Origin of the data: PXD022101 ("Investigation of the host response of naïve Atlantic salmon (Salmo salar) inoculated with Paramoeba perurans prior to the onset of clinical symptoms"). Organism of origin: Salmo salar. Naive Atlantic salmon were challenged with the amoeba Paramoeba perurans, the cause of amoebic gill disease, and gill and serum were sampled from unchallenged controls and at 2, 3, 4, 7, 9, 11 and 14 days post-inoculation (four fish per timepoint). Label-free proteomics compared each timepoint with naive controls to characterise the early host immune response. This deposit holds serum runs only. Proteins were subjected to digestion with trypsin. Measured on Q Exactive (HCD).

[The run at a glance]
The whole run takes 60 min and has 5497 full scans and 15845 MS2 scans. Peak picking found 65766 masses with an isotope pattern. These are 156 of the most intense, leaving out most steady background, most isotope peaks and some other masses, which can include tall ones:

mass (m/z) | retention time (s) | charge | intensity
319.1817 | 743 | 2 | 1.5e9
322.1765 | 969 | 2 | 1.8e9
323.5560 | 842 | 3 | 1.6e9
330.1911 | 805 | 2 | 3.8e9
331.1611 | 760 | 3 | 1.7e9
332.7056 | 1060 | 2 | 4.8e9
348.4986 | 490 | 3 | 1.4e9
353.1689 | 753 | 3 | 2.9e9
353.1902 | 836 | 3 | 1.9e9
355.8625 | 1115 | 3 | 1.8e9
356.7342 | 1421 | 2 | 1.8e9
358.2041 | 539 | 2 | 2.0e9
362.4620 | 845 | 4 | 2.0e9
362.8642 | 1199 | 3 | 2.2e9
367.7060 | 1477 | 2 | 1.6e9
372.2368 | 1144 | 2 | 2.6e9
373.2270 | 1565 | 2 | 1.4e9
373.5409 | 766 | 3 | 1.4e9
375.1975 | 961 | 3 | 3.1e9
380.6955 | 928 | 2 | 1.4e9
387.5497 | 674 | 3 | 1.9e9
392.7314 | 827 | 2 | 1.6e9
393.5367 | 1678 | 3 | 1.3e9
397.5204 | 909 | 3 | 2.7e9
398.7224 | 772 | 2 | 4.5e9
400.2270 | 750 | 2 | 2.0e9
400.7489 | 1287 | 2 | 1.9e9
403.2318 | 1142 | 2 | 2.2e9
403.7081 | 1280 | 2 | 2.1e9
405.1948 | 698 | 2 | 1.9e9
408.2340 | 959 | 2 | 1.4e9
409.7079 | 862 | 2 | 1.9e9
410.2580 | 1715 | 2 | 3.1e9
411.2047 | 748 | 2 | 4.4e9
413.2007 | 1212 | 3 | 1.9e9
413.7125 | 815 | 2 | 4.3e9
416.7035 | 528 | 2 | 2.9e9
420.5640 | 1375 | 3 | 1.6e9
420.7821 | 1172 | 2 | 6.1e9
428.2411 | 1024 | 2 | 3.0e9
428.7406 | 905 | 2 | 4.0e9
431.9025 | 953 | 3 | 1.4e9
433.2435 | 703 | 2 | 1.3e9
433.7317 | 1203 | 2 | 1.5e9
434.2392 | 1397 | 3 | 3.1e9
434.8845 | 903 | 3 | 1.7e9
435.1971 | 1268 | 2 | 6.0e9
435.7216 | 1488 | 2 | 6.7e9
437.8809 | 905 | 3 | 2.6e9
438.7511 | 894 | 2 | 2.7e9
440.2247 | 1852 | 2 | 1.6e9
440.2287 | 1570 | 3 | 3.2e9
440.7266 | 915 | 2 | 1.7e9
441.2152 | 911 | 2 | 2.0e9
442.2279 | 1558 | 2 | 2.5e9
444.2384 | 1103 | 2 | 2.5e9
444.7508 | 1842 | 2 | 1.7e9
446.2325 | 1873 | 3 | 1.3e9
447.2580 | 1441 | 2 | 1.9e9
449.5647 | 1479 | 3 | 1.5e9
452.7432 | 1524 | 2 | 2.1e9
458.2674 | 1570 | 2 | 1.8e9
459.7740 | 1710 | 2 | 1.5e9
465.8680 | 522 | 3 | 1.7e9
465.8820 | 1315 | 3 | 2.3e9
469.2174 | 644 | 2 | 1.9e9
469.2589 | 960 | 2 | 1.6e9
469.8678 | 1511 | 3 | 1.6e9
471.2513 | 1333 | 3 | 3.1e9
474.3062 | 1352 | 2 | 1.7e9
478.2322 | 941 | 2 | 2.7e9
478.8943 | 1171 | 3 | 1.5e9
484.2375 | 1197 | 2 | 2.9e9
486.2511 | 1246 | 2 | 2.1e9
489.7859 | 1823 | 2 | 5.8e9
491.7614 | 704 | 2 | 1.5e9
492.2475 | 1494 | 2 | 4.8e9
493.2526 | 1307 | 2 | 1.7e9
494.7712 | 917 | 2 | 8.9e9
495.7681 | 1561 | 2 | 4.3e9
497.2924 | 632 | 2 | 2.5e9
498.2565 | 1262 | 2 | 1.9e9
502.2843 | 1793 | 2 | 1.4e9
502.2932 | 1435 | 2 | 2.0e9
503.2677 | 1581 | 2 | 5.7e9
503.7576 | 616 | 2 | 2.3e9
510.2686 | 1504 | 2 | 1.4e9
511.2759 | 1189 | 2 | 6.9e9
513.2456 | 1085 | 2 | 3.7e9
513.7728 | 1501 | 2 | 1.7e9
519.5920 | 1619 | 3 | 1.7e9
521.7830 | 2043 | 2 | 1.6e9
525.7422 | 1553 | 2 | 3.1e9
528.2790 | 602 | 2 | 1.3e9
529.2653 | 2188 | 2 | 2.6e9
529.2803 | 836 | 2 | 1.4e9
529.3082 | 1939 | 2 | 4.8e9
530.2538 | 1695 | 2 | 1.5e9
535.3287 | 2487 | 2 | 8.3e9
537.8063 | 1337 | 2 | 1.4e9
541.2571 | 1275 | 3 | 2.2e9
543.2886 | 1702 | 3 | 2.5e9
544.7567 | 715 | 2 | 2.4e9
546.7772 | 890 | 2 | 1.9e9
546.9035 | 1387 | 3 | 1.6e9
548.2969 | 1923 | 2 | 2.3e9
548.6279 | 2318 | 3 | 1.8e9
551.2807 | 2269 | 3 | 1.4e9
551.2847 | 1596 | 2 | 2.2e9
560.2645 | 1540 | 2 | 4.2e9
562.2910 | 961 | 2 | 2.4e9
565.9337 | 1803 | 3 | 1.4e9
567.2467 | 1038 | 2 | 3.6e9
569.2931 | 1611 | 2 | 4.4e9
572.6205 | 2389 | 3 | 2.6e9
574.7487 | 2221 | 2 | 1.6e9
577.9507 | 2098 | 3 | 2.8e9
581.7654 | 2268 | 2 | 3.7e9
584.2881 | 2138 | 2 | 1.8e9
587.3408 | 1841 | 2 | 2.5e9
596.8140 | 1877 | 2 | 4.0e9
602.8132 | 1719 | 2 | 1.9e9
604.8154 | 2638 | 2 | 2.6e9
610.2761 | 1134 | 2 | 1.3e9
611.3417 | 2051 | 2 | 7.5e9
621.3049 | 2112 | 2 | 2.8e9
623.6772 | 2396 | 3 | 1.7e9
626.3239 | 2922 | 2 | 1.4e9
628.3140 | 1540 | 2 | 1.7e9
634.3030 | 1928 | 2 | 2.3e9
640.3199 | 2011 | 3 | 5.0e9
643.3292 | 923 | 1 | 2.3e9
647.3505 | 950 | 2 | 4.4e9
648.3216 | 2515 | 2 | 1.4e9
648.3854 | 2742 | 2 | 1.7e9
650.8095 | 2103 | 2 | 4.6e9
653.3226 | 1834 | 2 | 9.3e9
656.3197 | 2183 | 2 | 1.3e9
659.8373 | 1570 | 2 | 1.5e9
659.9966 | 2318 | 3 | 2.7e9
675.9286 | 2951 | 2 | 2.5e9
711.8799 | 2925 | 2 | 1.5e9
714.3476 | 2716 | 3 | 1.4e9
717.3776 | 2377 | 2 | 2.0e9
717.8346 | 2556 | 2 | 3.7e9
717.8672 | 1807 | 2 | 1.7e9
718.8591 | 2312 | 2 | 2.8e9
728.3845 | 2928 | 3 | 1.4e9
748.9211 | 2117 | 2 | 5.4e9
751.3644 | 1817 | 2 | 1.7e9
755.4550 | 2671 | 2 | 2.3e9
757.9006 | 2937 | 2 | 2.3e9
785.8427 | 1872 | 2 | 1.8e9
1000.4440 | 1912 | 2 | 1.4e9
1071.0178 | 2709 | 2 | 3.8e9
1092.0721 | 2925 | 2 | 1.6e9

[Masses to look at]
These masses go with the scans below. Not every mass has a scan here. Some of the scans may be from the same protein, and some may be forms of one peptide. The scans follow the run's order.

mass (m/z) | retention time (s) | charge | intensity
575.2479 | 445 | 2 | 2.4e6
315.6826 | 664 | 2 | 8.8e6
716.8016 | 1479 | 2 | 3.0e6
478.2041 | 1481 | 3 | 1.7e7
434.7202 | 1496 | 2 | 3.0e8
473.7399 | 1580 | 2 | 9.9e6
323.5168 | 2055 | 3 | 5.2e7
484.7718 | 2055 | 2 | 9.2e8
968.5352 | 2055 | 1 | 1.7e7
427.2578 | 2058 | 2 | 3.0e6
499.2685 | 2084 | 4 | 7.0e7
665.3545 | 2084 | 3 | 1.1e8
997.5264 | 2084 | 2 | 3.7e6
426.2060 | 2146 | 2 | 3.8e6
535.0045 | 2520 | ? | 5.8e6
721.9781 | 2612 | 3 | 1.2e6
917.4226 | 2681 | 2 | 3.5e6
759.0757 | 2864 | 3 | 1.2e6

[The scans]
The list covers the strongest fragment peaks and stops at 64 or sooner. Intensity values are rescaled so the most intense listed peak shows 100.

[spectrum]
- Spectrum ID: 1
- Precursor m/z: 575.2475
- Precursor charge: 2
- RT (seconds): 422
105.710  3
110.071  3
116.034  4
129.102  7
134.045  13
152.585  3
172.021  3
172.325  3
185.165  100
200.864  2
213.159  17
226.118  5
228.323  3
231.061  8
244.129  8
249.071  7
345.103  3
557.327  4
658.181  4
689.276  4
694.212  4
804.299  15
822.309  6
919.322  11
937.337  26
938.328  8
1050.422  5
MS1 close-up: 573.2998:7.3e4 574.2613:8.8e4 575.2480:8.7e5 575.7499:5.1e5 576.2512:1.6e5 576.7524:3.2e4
Peak identities: y1-H2O at 116.034, y1 at 134.045, a2 at 185.165, b2 at 213.159, y2-H2O at 231.061, int. DK at 244.129, y2 at 249.071, int. GGDD at 345.103, b5 at 557.327, y7 at 694.212, y8-H2O at 804.299, y8 at 822.309, y9-H2O at 919.322, y9 at 937.337, y10 at 1050.422
Possible sequences:
1. VIDKTGGDDDD: 99%

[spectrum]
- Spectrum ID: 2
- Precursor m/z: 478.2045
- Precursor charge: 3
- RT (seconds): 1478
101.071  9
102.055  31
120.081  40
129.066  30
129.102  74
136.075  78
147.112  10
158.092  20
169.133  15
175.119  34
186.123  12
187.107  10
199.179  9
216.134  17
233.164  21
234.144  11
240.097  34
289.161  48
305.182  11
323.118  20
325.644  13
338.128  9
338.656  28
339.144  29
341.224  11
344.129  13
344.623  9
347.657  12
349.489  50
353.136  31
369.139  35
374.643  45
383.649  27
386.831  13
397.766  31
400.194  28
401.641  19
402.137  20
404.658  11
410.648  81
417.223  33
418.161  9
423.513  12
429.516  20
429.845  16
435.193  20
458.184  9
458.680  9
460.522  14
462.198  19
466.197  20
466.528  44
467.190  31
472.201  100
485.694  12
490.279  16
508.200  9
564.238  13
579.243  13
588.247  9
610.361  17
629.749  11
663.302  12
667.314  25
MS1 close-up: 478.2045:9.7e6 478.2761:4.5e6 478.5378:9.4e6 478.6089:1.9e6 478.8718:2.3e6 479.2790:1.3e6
Peak identities: Imm-Q at 101.071, a1 at 102.055, Imm-Y at 136.075, y1-NH3 at 158.092, y1 at 175.119, b2-H2O at 240.097, y3 at 289.161, y6-NH3++ at 325.644, y9+++ at 349.489, b3-H2O at 369.139, y4-NH3 at 400.194, y7-H2O++ at 401.641, y7-NH3++ at 402.137, y7++ at 410.648, y4 at 417.223, y11+++ at 435.193, y8-H2O++ at 458.184, y8-NH3++ at 458.680, y8++ at 467.190, precursor-H2O+++ at 472.201, y10-H2O++ at 579.243, y10++ at 588.247, y6 at 667.314
Possible sequences:
1. EQELIDSYQGGR and a calcium ion in place of two protons (+37.947 Da), position not fixed by the fragments: 90%

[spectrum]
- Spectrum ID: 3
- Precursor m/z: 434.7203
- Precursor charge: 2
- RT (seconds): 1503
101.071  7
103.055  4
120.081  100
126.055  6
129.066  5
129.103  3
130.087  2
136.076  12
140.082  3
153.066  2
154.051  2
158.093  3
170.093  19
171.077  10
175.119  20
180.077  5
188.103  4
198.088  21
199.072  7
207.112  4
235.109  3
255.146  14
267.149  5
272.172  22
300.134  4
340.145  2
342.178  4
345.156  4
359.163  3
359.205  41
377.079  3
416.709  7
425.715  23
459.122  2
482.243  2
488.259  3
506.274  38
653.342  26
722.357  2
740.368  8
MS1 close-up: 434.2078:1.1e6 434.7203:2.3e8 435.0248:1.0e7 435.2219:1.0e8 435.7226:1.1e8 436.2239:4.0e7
Peak identities: a1 at 101.071, Imm-F at 120.081, y1-NH3 at 158.093, y1 at 175.119, a2 at 188.103, b2-H2O at 198.088, b2-NH3 at 199.072, int. SF-CO at 207.112, int. SF at 235.109, y2-NH3 at 255.146, y2 at 272.172, y3-NH3 at 342.178, b3-H2O at 345.156, y3 at 359.205, precursor-H2O++ at 425.715, y4-H2O at 488.259, y4 at 506.274, y5 at 653.342, y6-H2O at 722.357, y6 at 740.368
Possible sequences:
1. QSFFSPR: 99%

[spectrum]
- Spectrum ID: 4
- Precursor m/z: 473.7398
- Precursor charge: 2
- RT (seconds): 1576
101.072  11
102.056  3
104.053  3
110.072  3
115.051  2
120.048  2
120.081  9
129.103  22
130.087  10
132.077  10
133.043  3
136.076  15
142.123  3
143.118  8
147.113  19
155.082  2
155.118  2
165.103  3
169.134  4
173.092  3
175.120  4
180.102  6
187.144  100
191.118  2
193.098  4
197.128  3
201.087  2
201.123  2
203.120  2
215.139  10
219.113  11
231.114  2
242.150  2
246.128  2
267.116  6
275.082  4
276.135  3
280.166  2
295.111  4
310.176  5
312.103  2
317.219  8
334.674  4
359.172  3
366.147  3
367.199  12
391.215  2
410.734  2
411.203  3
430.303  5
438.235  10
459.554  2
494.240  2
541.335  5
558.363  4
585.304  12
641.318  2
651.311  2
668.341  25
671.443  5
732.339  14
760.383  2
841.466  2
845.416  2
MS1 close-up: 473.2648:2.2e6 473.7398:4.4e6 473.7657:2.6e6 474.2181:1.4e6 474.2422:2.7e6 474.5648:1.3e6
Peak identities: Imm-M at 104.053, Imm-F at 120.081, y1-H2O at 129.103, y1-NH3 at 130.087, Imm-Y at 136.076, y1 at 147.113, a2 at 187.144, int. FA-CO at 191.118, b2-H2O at 197.128, b2 at 215.139, int. FA at 219.113, int. M(+15.99)F-CO at 267.116, int. FAG at 276.135, int. M(+15.99)F at 295.111, y2 at 310.176, int. M(+15.99)FA at 366.147, y3 at 367.199, y4 at 438.235, y5 at 585.304, y6-CH4SO at 668.341, y6 at 732.339, y7 at 845.416
Possible sequences:
1. TLM(+15.99)FAGYK: 99%
Another precursor seems to contribute: NC(+57.02)LQIGLK [z=2] - b2 at 275.082, y3 at 317.219, y4 at 430.303, y5 at 558.363, y6 at 671.443

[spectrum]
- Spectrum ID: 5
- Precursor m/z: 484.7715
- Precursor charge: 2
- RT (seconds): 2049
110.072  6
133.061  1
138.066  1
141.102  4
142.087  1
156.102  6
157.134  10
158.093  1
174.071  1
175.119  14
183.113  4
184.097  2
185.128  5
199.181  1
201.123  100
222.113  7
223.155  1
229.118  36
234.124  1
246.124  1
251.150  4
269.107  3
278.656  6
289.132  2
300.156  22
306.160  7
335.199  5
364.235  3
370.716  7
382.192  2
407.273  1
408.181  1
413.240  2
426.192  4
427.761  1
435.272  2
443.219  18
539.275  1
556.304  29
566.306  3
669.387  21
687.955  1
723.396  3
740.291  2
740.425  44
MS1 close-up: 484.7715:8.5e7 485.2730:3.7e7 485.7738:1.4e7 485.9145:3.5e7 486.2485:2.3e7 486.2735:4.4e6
Peak identities: Imm-H at 110.072, int. IA-CO at 157.134, y1-NH3 at 158.093, y1 at 175.119, int. IA at 185.128, a2 at 201.123, int. LH-CO at 223.155, b2 at 229.118, int. LH at 251.150, int. HM at 269.107, y4++ at 278.656, y2-NH3 at 289.132, b3 at 300.156, y2 at 306.160, y5++ at 335.199, int. LLH at 364.235, y6++ at 370.716, int. LHM at 382.192, b4 at 413.240, y3-NH3 at 426.192, int. ALLH at 435.272, y3 at 443.219, y4-NH3 at 539.275, y4 at 556.304, y5 at 669.387, y6-NH3 at 723.396, y6 at 740.425
Possible sequences:
1. DIALLHMR: 99%

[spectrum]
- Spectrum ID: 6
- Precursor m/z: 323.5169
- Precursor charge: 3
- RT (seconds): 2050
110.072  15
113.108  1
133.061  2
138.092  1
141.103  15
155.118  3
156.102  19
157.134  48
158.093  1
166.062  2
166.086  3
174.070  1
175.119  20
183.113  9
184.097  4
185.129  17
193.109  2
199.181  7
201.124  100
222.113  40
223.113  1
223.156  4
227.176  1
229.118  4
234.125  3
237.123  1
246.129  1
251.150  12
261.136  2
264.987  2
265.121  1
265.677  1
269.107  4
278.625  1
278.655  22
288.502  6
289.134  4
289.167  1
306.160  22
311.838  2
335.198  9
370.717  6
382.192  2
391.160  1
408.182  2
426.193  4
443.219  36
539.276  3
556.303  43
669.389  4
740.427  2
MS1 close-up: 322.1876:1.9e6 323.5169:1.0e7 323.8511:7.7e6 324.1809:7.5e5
Same neutral mass as scan 5, in a different charge state and at about the same time. Recurring here: that scan's y2, y3, y4, y4++, y5, y5++, y6 and y6++.
Peak identities: Imm-H at 110.072, int. IA-CO at 157.134, y1-NH3 at 158.093, y1 at 175.119, int. IA at 185.129, int. LL-CO at 199.181, a2 at 201.124, y3++ at 222.113, int. LH-CO at 223.156, int. LL at 227.176, b2 at 229.118, int. LH at 251.150, int. HM at 269.107, y4++ at 278.655, y2-NH3 at 289.134, y2 at 306.160, y5++ at 335.198, y6++ at 370.717, int. LHM at 382.192, y3-NH3 at 426.193, y3 at 443.219, y4-NH3 at 539.276, y4 at 556.303, y5 at 669.389, y6 at 740.427
Possible sequences:
1. DIALLHMR: 99%

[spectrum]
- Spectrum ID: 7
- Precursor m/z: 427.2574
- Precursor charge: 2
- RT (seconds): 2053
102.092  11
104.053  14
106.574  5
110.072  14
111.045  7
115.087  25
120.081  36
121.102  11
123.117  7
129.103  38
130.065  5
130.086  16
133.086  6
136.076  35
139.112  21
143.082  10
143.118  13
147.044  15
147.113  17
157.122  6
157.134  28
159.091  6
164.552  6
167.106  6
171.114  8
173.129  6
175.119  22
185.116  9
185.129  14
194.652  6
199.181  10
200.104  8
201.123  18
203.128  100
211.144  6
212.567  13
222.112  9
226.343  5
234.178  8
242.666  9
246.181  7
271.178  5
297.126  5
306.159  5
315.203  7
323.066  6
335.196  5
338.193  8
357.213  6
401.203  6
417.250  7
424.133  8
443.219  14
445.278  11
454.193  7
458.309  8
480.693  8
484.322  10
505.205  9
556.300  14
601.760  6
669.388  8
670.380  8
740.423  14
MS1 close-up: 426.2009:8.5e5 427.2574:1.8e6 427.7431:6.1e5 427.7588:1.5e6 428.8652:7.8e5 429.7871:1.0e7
Against scan 5, this peptide measures about 115.03 Da lighter. Shared peaks include that scan's y1, y2, y3, y4, y5, y5++ and y6. Shifted by that mass: that scan's b3 to 185.129 (b2 here).
Peak identities: Imm-M at 104.053, Imm-H at 110.072, a2 at 157.134, y1 at 175.119, b2 at 185.129, y2 at 306.159, y5++ at 335.196, y3 at 443.219, y4 at 556.300, y5 at 669.388, y6 at 740.423
Possible sequences:
1. IALLHMR: 99%

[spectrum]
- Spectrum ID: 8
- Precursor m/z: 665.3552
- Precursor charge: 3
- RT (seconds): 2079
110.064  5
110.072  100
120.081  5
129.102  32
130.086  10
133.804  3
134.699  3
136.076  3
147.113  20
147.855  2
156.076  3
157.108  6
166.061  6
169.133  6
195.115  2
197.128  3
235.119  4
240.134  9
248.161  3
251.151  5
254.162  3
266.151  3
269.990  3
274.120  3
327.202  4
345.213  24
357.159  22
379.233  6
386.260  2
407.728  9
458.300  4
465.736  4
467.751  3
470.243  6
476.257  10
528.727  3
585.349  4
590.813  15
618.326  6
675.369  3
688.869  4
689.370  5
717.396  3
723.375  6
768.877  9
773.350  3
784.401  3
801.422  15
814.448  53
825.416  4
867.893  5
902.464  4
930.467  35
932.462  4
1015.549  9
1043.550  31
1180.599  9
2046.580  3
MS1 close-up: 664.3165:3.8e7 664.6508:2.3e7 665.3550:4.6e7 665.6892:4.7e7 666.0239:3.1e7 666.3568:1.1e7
Peak identities: Imm-H at 110.072, Imm-F at 120.081, y1-H2O at 129.102, y1-NH3 at 130.086, y1 at 147.113, int. PV-CO at 169.133, int. PV at 197.128, int. HP at 235.119, y2 at 248.161, int. IH at 251.151, b2 at 254.162, int. C(+57.02)L at 274.120, y3-H2O at 327.202, y3 at 345.213, int. PVC(+57.02) at 357.159, y7++ at 407.728, y4 at 458.300, b8++ at 465.736, int. PVC(+57.02)L at 470.243, y8++ at 476.257, b5 at 585.349, b10++ at 590.813, y5 at 618.326, b12++ at 688.869, b12++ isotope at 689.370, y6 at 717.396, b13++ at 768.877, b7-NH3 at 784.401, b7 at 801.422, y7 at 814.448, b8 at 930.467, a9 at 1015.549, b9 at 1043.550, b10 at 1180.599
Possible sequences:
1. RPIAFTDEIHPVC(+57.02)LPTK: 99%

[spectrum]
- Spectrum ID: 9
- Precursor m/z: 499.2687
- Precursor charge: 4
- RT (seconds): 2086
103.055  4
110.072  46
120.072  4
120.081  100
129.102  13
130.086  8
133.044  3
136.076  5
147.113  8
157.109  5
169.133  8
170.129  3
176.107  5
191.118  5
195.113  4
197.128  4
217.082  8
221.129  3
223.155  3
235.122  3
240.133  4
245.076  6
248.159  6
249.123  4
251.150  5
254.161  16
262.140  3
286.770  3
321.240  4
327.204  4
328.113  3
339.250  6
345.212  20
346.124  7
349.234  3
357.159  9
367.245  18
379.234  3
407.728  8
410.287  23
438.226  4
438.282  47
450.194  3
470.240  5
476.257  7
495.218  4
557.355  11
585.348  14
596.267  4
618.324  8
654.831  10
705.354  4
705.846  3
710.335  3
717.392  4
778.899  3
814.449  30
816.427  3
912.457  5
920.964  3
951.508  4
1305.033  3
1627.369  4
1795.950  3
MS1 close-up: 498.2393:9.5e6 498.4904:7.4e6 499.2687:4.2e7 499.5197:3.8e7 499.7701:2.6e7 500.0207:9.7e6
The same neutral mass as scan 8, at another charge and at about the same time. Shared peaks include that scan's y1, y2, y3, y5, y6, y7, y7++ and y8++.
Peak identities: Imm-H at 110.072, Imm-F at 120.081, y1-H2O at 129.102, y1-NH3 at 130.086, Imm-C(cam) at 133.044, y1 at 147.113, int. PV-CO at 169.133, int. PV at 197.128, int. TD at 217.082, int. FT-CO at 221.129, int. IH-CO at 223.155, int. DE at 245.076, y2 at 248.159, int. FT at 249.123, int. IH at 251.150, b2 at 254.161, y3-H2O at 327.204, int. TDE-H2O at 328.113, a3 at 339.250, y3 at 345.212, int. TDE at 346.124, b3-H2O at 349.234, int. PVC(+57.02) at 357.159, b3 at 367.245, y7++ at 407.728, a4 at 410.287, b4 at 438.282, int. PVC(+57.02)L at 470.240, y8++ at 476.257, int. DEIH at 495.218, a5 at 557.355, b5 at 585.348, y5 at 618.324, y11++ at 654.831, y12++ at 705.354, y6 at 717.392, y13++ at 778.899, y7 at 814.449, b14-H2O++ at 816.427, b8-H2O at 912.457, y8 at 951.508
Possible sequences:
1. RPIAFTDEIHPVC(+57.02)LPTK: 99%

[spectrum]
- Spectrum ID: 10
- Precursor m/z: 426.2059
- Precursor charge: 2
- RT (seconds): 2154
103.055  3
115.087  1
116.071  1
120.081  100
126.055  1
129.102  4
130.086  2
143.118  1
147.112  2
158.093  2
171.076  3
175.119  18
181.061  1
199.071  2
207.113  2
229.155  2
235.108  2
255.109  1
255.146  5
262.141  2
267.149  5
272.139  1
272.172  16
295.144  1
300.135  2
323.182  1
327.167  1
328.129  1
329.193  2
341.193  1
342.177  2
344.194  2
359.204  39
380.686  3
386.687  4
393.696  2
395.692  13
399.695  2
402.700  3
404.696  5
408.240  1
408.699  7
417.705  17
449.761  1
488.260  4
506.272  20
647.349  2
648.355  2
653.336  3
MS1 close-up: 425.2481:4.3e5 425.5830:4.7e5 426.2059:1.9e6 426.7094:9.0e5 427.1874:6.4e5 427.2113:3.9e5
Compared with scan 3, this peptide measures about 17.03 Da lighter. The peaks in common include scan 3's y1, y2, y3, y4 and y5.
Peak identities: Imm-F at 120.081, y1-NH3 at 158.093, a2 at 171.076, y1 at 175.119, b2-H2O at 181.061, b2 at 199.071, int. SF-CO at 207.113, int. SF at 235.108, y2-NH3 at 255.146, int. FF-CO at 267.149, y2 at 272.172, int. FF at 295.144, b3-H2O at 328.129, y3-H2O at 341.193, y3-NH3 at 342.177, y3 at 359.204, y4-H2O at 488.260, y4 at 506.272, y5 at 653.336
Possible sequences:
1. (-17.03)-QSFFSPR: 99%

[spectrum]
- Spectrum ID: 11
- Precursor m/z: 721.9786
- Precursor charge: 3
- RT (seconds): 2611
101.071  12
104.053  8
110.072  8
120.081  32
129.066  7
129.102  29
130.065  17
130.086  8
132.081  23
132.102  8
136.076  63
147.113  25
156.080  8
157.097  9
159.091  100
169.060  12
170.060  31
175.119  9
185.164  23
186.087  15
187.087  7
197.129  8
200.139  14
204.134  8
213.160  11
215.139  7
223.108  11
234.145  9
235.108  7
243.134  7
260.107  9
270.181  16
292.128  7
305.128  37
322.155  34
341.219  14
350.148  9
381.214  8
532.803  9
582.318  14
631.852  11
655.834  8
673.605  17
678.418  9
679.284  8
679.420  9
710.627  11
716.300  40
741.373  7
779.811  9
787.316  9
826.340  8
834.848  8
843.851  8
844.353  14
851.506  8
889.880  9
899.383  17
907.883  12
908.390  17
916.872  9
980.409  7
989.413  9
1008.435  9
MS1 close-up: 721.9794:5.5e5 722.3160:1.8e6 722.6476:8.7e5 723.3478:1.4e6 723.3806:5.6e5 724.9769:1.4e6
Peak identities: Imm-Q at 101.071, y1-H2O at 129.102, y1-NH3 at 130.086, Imm-Y at 136.076, y1 at 147.113, Imm-W at 159.091, y2 at 204.134, int. GIV at 270.181, a2 at 322.155, b2 at 350.148, precursor-NH3+++ at 716.300, y14++ at 787.316, y15-H2O++ at 834.848, y15++ at 843.851, y15++ isotope at 844.353, y16-NH3++ at 899.383, y16++ at 907.883, y16++ isotope at 908.390, y17-H2O++ at 980.409, y17++ at 989.413
Possible sequences:
1. WYQIGIVSWGEGC(+57.02)DRDGK + a calcium ion in place of two protons (+37.947 Da) (site open): 40%

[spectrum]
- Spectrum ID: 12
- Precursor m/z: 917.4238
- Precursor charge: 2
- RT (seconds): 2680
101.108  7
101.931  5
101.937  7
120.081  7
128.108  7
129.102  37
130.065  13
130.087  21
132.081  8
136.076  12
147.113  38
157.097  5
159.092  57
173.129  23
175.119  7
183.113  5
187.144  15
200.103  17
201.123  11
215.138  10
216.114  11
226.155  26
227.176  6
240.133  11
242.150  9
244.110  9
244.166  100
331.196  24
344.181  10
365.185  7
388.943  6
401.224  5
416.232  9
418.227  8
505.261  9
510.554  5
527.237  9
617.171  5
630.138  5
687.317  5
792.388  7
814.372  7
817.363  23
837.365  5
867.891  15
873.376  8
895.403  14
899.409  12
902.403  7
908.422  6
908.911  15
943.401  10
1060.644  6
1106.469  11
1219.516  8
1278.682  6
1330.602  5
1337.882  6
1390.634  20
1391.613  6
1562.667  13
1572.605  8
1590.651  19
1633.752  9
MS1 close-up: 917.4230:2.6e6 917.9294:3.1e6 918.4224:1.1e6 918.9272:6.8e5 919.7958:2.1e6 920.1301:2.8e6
Peak identities: Imm-K at 101.108, y1-H2O at 129.102, y1-NH3 at 130.087, Imm-Y at 136.076, y1 at 147.113, Imm-W at 159.092, a2 at 173.129, b2-H2O at 183.113, b2 at 201.123, int. GW-CO at 216.114, y2-H2O at 226.155, b3-H2O at 240.133, int. GW at 244.110, y2 at 244.166, y3 at 331.196, y4 at 418.227, y5 at 505.261, y12-NH3++ at 687.317, y7 at 792.388, y14++ at 817.363, y15++ at 867.891, precursor-H2O++ at 908.422, precursor-NH3++ at 908.911, y8 at 943.401, y9 at 1106.469, y12 at 1390.634, y14 at 1633.752
Possible sequences:
1. VTGWGNLYETWSSSPK plus a sodium ion in place of a proton (+21.982 Da), site not determined: 90%

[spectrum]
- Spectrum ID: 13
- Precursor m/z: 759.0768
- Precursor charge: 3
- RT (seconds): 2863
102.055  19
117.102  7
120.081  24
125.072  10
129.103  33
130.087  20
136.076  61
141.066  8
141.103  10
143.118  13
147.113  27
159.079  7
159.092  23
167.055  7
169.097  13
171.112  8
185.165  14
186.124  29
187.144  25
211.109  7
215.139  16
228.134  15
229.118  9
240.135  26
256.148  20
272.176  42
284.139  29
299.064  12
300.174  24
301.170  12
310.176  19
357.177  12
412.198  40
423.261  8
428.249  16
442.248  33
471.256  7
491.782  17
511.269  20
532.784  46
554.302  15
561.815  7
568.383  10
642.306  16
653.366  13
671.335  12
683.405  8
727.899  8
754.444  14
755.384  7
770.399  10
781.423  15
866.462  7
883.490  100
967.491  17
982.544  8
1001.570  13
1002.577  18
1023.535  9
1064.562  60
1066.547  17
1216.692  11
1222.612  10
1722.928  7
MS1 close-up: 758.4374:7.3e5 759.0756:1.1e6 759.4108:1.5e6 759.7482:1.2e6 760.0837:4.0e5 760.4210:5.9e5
Peak identities: Imm-E at 102.055, y1-H2O at 129.103, y1-NH3 at 130.087, Imm-Y at 136.076, int. AP-CO at 141.103, a1 at 143.118, y1 at 147.113, Imm-W at 159.092, int. AP at 169.097, b1 at 171.112, int. KG at 186.124, int. QV at 228.134, int. ID at 229.118, int. PW at 284.139, y2 at 310.176, int. GIDA at 357.177, int. PWQ at 412.198, y3 at 423.261, b8++ at 442.248, b9++ at 491.782, int. PWQV at 511.269, y8++ at 532.784, y4 at 554.302, b11-H2O++ at 561.815, b5 at 568.383, int. PWQVM at 642.306, y5 at 653.366, b6 at 683.405, b7 at 754.444, y6 at 781.423, b8-NH3 at 866.462, b8 at 883.490, y7 at 967.491, b9 at 982.544, y8 at 1064.562, y10 at 1222.612
Possible sequences:
1. (+57.02)-IVKGIDAEVASAPWQVMLYK: 70%
2. IVK(+57.02)GIDAEVASAPWQVMLYK: 15%
The peaks do not settle the modification site.

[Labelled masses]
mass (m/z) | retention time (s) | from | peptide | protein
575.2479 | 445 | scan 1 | VIDKTGGDDDD | Prothrombin (A0A1S3KUC3)
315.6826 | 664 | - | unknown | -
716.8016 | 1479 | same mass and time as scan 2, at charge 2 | EQELIDSYQGGR with a calcium ion in place of two protons (+37.947 Da); the site is not settled | Prothrombin (A0A1S3KUC3)
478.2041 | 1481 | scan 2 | EQELIDSYQGGR plus a calcium ion in place of two protons (+37.947 Da), site not determined | Prothrombin (A0A1S3KUC3)
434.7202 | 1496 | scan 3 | QSFFSPR | Prothrombin (A0A1S3KUC3)
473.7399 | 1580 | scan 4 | TLM(+15.99)FAGYK | Prothrombin (A0A1S3KUC3)
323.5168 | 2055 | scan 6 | DIALLHMR | Prothrombin (A0A1S3KUC3)
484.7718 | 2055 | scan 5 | DIALLHMR | Prothrombin (A0A1S3KUC3)
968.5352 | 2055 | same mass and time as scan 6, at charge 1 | DIALLHMR | Prothrombin (A0A1S3KUC3)
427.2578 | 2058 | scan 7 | IALLHMR | Prothrombin (A0A1S3KUC3)
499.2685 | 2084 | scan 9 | RPIAFTDEIHPVC(+57.02)LPTK | Prothrombin (A0A1S3KUC3)
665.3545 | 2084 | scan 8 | RPIAFTDEIHPVC(+57.02)LPTK | Prothrombin (A0A1S3KUC3)
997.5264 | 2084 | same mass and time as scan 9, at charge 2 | RPIAFTDEIHPVC(+57.02)LPTK | Prothrombin (A0A1S3KUC3)
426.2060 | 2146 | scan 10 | (-17.03)-QSFFSPR | Prothrombin (A0A1S3KUC3)
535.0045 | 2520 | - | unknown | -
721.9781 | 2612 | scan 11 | WYQIGIVSWGEGC(+57.02)DRDGK with a calcium ion in place of two protons (+37.947 Da) (unlocalised) (only a guess) | Prothrombin (A0A1S3KUC3), if the peptide is right
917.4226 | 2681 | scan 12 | VTGWGNLYETWSSSPK with a sodium ion in place of a proton (+21.982 Da) (unlocalised) | Prothrombin (A0A1S3KUC3)
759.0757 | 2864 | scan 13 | (+57.02)-IVKGIDAEVASAPWQVMLYK (site uncertain) | Prothrombin (A0A1S3KUC3)

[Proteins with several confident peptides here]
- Scans 1, 2, 3, 4, 5, 6, 7, 8, 9, 10, 12 and 13: 9 peptides of Prothrombin (LOC106561958, A0A1S3KUC3). These scans cover residues 318-324, 349-380, 459-483, 488-495, 498-513 and 612-622 of its 622 residues. Scan 11 may belong here too.